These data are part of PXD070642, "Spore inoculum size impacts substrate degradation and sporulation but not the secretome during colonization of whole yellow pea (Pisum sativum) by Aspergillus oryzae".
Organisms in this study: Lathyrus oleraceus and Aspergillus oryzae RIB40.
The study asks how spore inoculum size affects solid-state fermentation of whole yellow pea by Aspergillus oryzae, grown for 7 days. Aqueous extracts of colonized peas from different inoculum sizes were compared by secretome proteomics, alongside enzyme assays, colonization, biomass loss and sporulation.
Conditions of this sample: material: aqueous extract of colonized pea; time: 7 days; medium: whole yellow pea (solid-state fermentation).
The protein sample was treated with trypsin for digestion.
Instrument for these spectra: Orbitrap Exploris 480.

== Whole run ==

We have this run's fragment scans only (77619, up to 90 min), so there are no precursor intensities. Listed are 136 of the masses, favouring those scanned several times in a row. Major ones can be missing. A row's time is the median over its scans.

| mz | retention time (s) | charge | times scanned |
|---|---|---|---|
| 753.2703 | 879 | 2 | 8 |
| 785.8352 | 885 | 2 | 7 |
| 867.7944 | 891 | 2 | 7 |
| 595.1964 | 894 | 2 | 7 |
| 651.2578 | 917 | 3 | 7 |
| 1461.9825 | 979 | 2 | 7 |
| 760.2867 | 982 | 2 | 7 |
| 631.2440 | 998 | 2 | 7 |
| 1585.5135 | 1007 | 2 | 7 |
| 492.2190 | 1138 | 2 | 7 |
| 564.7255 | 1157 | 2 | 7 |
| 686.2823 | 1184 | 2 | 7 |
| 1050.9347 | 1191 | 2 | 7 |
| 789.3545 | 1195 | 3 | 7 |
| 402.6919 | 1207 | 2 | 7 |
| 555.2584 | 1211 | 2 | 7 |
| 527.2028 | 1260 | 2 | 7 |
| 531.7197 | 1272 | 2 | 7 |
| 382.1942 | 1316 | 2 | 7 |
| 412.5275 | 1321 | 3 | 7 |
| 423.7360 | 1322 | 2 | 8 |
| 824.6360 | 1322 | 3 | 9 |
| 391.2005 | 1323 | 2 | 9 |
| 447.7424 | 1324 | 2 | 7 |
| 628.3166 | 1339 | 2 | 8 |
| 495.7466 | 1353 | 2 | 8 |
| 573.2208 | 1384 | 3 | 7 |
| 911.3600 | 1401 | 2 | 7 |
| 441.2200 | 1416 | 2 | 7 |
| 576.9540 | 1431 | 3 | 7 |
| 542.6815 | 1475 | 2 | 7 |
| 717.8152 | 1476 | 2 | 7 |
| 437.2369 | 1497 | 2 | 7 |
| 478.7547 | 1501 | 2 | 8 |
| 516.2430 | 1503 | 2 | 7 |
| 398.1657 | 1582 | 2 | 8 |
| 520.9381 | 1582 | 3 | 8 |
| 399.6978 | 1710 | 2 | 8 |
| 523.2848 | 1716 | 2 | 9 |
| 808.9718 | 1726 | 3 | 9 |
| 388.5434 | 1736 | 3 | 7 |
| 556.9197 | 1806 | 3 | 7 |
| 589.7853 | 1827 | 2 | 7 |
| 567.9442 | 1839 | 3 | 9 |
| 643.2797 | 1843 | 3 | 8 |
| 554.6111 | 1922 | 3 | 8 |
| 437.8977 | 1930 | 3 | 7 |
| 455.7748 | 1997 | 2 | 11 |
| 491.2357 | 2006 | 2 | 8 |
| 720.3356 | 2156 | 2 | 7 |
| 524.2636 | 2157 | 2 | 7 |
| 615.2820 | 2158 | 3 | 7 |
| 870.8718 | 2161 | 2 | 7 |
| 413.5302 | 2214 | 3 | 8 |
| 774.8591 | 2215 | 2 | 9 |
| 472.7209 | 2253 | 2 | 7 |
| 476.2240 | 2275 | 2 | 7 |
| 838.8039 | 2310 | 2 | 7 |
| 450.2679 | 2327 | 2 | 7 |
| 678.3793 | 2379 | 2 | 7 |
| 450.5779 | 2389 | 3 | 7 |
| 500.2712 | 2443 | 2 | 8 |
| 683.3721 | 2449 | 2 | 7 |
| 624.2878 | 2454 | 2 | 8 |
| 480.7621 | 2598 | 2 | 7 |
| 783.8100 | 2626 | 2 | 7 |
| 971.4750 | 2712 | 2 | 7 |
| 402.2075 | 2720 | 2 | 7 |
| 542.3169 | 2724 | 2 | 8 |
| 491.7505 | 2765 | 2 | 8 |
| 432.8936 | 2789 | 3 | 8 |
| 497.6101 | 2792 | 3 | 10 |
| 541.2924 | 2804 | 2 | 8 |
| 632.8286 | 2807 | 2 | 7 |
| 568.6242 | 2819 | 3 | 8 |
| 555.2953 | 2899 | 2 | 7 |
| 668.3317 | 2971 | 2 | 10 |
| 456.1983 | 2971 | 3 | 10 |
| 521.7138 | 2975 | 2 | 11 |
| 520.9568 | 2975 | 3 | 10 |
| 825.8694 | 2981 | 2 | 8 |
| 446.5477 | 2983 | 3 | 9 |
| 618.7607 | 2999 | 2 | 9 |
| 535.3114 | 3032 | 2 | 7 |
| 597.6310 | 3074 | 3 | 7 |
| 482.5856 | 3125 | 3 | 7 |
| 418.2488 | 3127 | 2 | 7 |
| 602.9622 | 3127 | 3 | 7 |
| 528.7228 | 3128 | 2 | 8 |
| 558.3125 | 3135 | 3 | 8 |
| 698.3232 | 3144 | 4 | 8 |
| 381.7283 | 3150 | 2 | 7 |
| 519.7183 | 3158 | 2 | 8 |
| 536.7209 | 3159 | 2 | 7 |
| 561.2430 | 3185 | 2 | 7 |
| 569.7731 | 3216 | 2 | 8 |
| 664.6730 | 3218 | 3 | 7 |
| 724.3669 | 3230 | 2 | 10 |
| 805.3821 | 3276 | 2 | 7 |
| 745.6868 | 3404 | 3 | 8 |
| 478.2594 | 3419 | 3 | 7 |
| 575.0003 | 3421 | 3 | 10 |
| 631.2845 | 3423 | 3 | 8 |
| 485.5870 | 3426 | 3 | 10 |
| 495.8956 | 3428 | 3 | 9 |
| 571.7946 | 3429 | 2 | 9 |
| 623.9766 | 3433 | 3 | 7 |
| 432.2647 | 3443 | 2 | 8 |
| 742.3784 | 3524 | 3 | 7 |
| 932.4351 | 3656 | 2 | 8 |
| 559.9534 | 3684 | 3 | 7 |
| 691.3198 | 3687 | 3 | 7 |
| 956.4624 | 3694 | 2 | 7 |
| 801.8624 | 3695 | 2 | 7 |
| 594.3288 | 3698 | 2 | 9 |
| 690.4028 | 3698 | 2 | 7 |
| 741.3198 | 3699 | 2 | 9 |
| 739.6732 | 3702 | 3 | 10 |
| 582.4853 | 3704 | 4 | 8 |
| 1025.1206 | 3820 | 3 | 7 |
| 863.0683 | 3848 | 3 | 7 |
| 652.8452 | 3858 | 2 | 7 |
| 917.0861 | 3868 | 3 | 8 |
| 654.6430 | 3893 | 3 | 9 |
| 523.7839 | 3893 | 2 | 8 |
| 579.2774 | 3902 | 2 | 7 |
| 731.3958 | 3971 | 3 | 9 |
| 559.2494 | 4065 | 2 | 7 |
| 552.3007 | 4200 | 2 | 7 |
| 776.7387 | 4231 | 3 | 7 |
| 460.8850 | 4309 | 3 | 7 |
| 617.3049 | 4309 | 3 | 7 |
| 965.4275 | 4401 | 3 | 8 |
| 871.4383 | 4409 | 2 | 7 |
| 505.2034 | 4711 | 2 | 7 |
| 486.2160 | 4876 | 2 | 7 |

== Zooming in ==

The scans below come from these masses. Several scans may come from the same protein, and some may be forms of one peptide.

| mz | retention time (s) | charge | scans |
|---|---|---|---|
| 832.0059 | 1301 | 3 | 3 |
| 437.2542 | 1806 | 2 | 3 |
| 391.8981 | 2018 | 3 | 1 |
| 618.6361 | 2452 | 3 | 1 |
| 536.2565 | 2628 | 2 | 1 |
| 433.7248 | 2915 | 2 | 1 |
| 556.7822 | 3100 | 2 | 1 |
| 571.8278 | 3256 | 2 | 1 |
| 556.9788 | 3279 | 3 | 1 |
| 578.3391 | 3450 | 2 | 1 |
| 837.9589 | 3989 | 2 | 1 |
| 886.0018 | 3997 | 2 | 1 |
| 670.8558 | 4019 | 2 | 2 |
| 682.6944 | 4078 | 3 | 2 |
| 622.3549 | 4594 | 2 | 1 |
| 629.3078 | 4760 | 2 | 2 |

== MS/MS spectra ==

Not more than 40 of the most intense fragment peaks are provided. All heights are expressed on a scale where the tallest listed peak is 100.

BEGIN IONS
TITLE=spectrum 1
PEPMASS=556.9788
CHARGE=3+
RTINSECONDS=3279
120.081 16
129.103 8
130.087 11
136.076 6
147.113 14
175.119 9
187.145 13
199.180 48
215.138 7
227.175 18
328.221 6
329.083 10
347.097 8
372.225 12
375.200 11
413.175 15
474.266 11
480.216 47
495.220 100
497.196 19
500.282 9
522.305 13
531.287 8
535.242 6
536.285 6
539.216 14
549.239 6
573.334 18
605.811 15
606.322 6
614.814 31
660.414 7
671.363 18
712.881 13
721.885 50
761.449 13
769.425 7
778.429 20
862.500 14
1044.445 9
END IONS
Peptide: ILTLGGDHTTTLSALR (0.99)
From: DNA, SC111 (AO090701000422, Q2U8I2)
Explained peaks: 721.885 is y14^2, 199.180 is a2, 614.814 is y12^2, 778.429 is y15^2, 671.363 is y13^2, 227.175 is b2, 605.811 is y12-H2O^2, 862.500 is y8, 712.881 is y14-H2O^2, 761.449 is y7, 187.145 is int(LT-CO), 372.225 is y7-H2O^2, 500.282 is y9^2, 175.119 is y1, 215.138 is int(LT), 660.414 is y6, 769.425 is y15-H2O^2, 328.221 is b3

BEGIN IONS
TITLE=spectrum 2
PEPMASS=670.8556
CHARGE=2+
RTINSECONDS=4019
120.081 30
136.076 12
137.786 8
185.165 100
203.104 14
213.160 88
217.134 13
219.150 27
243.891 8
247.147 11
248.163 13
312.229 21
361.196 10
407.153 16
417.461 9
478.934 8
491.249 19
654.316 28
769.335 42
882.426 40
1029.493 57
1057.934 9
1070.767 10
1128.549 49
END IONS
Peptide: LVVFLDYGADTK (0.99)
From: DNA, SC003 (AO090003000823, Q2UKG0)
Explained peaks: 185.165 is a2, 213.160 is b2, 1029.493 is y9, 1128.549 is y10, 769.335 is y7, 882.426 is y8, 120.081 is Imm-F, 654.316 is y6, 219.150 is int(VF-CO), 312.229 is b3, 491.249 is y5, 248.163 is y2, 136.076 is Imm-Y, 247.147 is int(VF)

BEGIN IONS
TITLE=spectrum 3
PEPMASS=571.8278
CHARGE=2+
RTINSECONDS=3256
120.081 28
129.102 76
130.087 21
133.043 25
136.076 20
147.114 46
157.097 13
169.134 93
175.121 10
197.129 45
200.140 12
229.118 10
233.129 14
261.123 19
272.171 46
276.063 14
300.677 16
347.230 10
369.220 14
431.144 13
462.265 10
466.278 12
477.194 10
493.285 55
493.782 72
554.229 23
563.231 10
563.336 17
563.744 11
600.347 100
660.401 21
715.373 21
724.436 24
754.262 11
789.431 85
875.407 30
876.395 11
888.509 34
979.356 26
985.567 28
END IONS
Peptide: GVPVEVVDSLK as its M+1 isotope (0.99)
From: Eukaryotic translation initiation factor 3 subunit B (prt1, Q2URB7)
Explained peaks: 789.431 is y7, 129.102 is a2, 493.285 is y9^2, 147.114 is y1, 888.509 is y8, 985.567 is y9, 130.087 is y1-NH3, 660.401 is y6, 157.097 is b2, 462.265 is y4, 347.230 is y3

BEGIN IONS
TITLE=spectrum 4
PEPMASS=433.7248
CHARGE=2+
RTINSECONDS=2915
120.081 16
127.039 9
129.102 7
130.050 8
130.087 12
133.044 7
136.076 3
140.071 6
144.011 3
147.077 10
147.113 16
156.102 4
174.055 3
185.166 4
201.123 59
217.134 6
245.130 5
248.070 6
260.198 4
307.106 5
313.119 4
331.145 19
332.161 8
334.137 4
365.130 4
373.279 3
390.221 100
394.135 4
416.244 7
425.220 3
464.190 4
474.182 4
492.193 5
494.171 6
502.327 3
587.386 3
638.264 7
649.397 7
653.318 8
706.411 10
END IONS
Peptide: C[Carbamidomethyl]GFEIIK (0.99)
From: DNA, SC111 (AO090701000422, Q2U8I2)
Explained peaks: 147.113 is y1, 120.081 is Imm-F, 130.087 is y1-NH3, 706.411 is y6, 649.397 is y5, 133.044 is a1, 129.102 is y1-H2O, 494.171 is b4, 260.198 is y2, 365.130 is b3, 425.220 is parent-NH3^2, 502.327 is y4, 373.279 is y3

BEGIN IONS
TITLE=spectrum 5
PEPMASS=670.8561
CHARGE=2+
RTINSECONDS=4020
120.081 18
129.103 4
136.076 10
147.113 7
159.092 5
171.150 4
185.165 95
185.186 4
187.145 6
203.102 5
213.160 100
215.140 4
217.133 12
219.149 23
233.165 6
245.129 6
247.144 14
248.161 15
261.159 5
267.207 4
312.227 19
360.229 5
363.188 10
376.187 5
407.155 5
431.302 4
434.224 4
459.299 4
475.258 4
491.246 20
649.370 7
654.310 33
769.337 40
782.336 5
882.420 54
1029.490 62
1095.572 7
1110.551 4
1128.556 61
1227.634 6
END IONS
The same precursor as scan 2 and at about the same time. Recurring here: scan 2's b3, y2, y5, y6, y7, y8, y9 and y10.
Peptide: LVVFLDYGADTK (0.99)
From: DNA, SC003 (AO090003000823, Q2UKG0)
Explained peaks: 213.160 is b2, 185.165 is a2, 1029.490 is y9, 1128.556 is y10, 882.420 is y8, 769.337 is y7, 654.310 is y6, 219.149 is int(VF-CO), 491.246 is y5, 312.227 is b3, 120.081 is Imm-F, 248.161 is y2, 247.144 is int(VF), 363.188 is y3, 136.076 is Imm-Y, 147.113 is y1, 1227.634 is y11, 233.165 is int(FL-CO), 407.155 is int(DYGA), 360.229 is int(VFL), 261.159 is int(FL), 376.187 is int(FLD), 434.224 is y4, 129.103 is y1-H2O, 459.299 is b4, 431.302 is a4, 475.258 is int(VFLD), 1110.551 is y10-H2O

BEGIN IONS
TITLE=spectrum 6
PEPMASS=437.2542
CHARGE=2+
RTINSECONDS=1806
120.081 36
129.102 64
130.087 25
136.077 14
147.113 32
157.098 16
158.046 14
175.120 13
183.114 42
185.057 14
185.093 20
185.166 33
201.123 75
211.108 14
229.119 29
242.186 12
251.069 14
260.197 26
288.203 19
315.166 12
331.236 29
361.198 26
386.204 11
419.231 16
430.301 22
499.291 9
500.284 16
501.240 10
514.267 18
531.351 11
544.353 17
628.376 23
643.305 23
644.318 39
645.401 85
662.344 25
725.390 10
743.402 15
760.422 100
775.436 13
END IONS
Peptide: LDNTVALK (0.99)
From: DNA, SC111 (AO090701000422, Q2U8I2)
Explained peaks: 760.422 is y7, 645.401 is y6, 201.123 is a2, 129.102 is y1-H2O, 147.113 is y1, 229.119 is b2, 331.236 is y3, 260.197 is y2, 130.087 is y1-NH3, 628.376 is y6-NH3, 430.301 is y4, 743.402 is y7-NH3, 211.108 is b2-H2O, 242.186 is y2-H2O, 315.166 is a3, 531.351 is y5, 386.204 is int(NTVA)

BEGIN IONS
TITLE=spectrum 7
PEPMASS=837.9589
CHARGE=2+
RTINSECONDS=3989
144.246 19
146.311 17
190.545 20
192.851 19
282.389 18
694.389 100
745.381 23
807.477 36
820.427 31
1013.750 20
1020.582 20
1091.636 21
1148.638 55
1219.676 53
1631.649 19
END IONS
Peptide: ISSPAAGANVLFLGTTR (0.90)
From: Molybdopterin synthase catalytic subunit (cnxH, Q2U4W2)
Explained peaks: 694.389 is y6, 1148.638 is y11, 1219.676 is y12, 807.477 is y7, 1091.636 is y10, 1020.582 is y9

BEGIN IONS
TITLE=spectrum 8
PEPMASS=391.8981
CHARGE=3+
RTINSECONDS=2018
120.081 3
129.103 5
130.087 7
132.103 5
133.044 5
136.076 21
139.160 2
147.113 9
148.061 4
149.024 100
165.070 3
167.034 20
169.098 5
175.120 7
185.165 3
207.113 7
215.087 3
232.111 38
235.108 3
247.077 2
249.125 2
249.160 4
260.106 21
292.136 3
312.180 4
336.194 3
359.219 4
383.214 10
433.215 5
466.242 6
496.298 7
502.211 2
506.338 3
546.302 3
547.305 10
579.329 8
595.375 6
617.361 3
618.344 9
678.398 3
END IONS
Peptide: HGLTGIVIAHR (0.90)
From: Molybdopterin synthase catalytic subunit (cnxH, Q2U4W2)
Explained peaks: 383.214 is y3, 579.329 is b6, 175.120 is y1, 496.298 is y4, 595.375 is y5, 466.242 is b5, 312.180 is y2, 678.398 is b7

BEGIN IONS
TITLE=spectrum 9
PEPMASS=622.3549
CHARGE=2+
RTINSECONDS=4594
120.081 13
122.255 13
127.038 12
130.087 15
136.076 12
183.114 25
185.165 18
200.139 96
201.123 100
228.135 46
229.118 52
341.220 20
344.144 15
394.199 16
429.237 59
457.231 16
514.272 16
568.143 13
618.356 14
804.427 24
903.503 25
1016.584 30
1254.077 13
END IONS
Peptide: NIIVWDIVSGK (0.90)
From: Eukaryotic translation initiation factor 3 subunit B (prt1, Q2URB7)
Explained peaks: 201.123 is int(DI-CO), 200.139 is a2, 229.118 is int(DI), 228.135 is b2, 1016.584 is y9, 903.503 is y8, 804.427 is y7, 341.220 is b3, 514.272 is int(IVWD), 394.199 is y7-NH3^2, 130.087 is y1-NH3, 618.356 is y6

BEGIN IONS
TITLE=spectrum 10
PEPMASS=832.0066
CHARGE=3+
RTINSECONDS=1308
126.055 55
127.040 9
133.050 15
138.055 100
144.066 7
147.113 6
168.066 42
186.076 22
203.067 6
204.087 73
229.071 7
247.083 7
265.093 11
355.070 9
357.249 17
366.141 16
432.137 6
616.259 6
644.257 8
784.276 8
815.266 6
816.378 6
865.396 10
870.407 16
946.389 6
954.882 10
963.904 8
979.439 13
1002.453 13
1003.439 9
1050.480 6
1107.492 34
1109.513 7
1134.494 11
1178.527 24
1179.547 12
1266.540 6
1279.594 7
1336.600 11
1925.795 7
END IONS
Peptide: unknown

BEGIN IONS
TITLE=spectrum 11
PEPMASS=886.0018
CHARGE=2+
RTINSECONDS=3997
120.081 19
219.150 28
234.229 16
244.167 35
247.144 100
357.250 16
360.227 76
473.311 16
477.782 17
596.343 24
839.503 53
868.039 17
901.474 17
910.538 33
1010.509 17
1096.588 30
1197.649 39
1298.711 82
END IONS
Peptide: FVLITTGEAPSGAAVLPK (0.99)
From: Eukaryotic translation initiation factor 3 subunit B (prt1, Q2URB7)
Explained peaks: 247.144 is b2, 1298.711 is y14, 360.227 is b3, 839.503 is y9, 1197.649 is y13, 244.167 is y2, 910.538 is y10, 1096.588 is y12, 219.150 is a2, 120.081 is Imm-F, 473.311 is b4, 357.250 is y3

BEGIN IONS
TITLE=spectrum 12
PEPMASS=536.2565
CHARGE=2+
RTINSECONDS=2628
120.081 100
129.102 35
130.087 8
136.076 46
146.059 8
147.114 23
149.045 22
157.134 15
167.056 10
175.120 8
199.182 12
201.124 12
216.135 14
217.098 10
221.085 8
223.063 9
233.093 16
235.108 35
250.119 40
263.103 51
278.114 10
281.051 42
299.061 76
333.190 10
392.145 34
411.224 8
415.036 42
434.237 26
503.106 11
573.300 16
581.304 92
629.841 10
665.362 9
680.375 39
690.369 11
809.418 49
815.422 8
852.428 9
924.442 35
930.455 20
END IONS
Peptide: FDEVFTSAR (0.99)
From: DNA, SC003 (AO090003000823, Q2UKG0)
Explained peaks: 120.081 is Imm-F, 581.304 is y5, 263.103 is b2, 809.418 is y7, 680.375 is y6, 235.108 is a2, 924.442 is y8, 392.145 is b3, 434.237 is y4, 333.190 is y3, 175.120 is y1

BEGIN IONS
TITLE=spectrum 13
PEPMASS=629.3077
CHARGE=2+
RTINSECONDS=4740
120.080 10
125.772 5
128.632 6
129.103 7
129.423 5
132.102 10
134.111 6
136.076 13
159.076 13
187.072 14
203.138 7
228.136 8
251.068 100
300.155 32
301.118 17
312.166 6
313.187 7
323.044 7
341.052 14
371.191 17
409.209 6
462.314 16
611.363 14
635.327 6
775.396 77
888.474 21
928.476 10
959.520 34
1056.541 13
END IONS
Peptide: unknown

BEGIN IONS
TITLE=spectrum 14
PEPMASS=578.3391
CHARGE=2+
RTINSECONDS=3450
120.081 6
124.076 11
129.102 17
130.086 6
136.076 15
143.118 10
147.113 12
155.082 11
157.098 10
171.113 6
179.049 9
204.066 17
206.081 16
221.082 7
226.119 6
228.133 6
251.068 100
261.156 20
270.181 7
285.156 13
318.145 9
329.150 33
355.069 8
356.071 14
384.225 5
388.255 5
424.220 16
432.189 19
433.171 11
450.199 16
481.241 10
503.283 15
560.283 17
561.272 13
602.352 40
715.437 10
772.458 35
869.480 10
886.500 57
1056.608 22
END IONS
Peptide: VGINGIVDQIK (0.99)
From: DNA, SC111 (AO090701000422, Q2U8I2)
Explained peaks: 886.500 is y8, 602.352 is y5, 772.458 is y7, 1056.608 is y10, 129.102 is a2, 424.220 is b5-NH3, 503.283 is y4, 285.156 is int(GIN), 147.113 is y1, 869.480 is y8-NH3, 715.437 is y6, 157.098 is b2, 270.181 is b3, 130.086 is y1-NH3, 384.225 is b4, 388.255 is y3

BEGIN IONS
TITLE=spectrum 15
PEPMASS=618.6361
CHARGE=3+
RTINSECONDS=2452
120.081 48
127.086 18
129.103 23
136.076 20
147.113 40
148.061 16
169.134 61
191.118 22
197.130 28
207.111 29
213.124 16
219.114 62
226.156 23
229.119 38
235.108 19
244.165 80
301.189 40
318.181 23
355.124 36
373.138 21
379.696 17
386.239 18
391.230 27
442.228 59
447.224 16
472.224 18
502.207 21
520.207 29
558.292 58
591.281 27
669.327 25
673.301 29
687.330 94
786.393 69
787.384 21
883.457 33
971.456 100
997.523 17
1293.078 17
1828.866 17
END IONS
Peptide: SFVSHDLAGGPVEGDAAPK (0.99)
From: Eukaryotic translation initiation factor 3 subunit B (prt1, Q2URB7)
Explained peaks: 971.456 is b10, 687.330 is y7, 244.165 is y2, 786.393 is b7, 169.134 is int(PV-CO), 442.228 is y9^2, 558.292 is y6, 120.081 is Imm-F, 147.113 is y1, 229.119 is int(DL), 883.457 is y9, 673.301 is b6, 207.111 is a2, 197.130 is int(PV), 669.327 is y7-H2O, 129.103 is y1-H2O, 226.156 is y2-H2O, 373.138 is int(EGDA), 235.108 is b2, 386.239 is y4

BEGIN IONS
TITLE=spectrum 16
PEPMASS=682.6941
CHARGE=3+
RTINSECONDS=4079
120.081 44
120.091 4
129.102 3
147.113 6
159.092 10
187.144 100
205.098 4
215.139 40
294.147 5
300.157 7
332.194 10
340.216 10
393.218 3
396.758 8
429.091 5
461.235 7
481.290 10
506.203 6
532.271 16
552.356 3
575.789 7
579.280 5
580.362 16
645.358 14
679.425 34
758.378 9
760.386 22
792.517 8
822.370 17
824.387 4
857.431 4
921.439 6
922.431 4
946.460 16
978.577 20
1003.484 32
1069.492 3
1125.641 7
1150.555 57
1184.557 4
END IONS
Peptide: RLPNVVLADFVDQGEVM[Oxidation]K (0.99)
From: DNA, SC003 (AO090003000823, Q2UKG0)
Explained peaks: 120.081 is Imm-F, 679.425 is b6, 978.577 is b9, 822.370 is y7, 580.362 is b5, 340.216 is b6^2, 481.290 is b4, 396.758 is b7^2, 792.517 is b7, 1125.641 is b10, 300.157 is int(LAD), 921.439 is y8, 147.113 is y1, 579.280 is y5, 294.147 is y2, 129.102 is y1-H2O, 393.218 is y3
Further peaks fit a co-eluting peptide: TIFGWDIAEGQK, 2+, precursor 682.85. Ions: 215.139 is b2, 332.194 is y3, 461.235 is y4, 532.271 is y5, 645.358 is y6, 760.386 is y7, 946.460 is y8, 1003.484 is y9, 1150.555 is y10

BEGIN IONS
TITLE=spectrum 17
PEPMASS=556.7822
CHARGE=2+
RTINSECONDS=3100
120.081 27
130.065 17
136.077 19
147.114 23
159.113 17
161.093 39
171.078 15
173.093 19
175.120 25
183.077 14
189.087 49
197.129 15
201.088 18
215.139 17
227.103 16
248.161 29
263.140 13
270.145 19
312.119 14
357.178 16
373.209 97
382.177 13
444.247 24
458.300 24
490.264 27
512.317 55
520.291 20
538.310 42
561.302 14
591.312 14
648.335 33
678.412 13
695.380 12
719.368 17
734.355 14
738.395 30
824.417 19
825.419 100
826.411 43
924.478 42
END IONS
Peptide: TSVSFFAPEK (0.99)
From: Eukaryotic translation initiation factor 3 subunit B (prt1, Q2URB7)
Explained peaks: 825.419 is y7, 373.209 is y3, 189.087 is b2, 924.478 is y8, 161.093 is a2, 738.395 is y6, 120.081 is Imm-F, 444.247 is y4, 147.114 is y1, 270.145 is b3-H2O, 357.178 is b4-H2O, 227.103 is int(PE), 171.078 is b2-H2O, 591.312 is y5, 382.177 is int(SFF)

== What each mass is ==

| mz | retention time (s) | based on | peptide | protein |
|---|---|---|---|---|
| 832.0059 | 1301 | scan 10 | unknown | - |
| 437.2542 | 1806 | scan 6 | LDNTVALK | DNA, SC111 (Q2U8I2) |
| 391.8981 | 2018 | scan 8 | HGLTGIVIAHR | cnxH |
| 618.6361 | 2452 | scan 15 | SFVSHDLAGGPVEGDAAPK | prt1 |
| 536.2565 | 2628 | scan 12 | FDEVFTSAR | DNA, SC003 (Q2UKG0) |
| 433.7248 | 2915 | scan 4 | C[Carbamidomethyl]GFEIIK | DNA, SC111 (Q2U8I2) |
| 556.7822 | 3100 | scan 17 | TSVSFFAPEK | prt1 |
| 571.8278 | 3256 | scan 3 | GVPVEVVDSLK as its M+1 isotope | prt1 |
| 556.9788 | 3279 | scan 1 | ILTLGGDHTTTLSALR | DNA, SC111 (Q2U8I2) |
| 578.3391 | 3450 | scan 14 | VGINGIVDQIK | DNA, SC111 (Q2U8I2) |
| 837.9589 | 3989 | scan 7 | ISSPAAGANVLFLGTTR | cnxH |
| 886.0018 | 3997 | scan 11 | FVLITTGEAPSGAAVLPK | prt1 |
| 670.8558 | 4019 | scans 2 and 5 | LVVFLDYGADTK | DNA, SC003 (Q2UKG0) |
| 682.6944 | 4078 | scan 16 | RLPNVVLADFVDQGEVM[Oxidation]K | DNA, SC003 (Q2UKG0) |
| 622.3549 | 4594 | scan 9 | NIIVWDIVSGK | prt1 |
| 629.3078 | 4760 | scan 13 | unknown | - |

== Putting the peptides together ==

- Scans 1, 4, 6 and 14: 4 peptides of DNA, SC111 (AO090701000422, Q2U8I2). These scans cover residues 137-144, 169-184, 263-269 and 276-286 of its 378 residues.
- Scans 2, 5, 12 and 16: 3 peptides of DNA, SC003 (AO090003000823, Q2UKG0). These scans cover residues 144-152, 185-196 and 284-301 of its 309 residues.
- Scans 3, 9, 11, 15 and 17: 5 peptides of Eukaryotic translation initiation factor 3 subunit B (prt1, Q2URB7). These scans cover residues 273-283, 287-305, 448-458 and 473-500 of its 741 residues.
- Scans 7 and 8: 2 peptides of Molybdopterin synthase catalytic subunit (cnxH, Q2U4W2). These scans cover residues 47-63 and 98-108 of its 179 residues.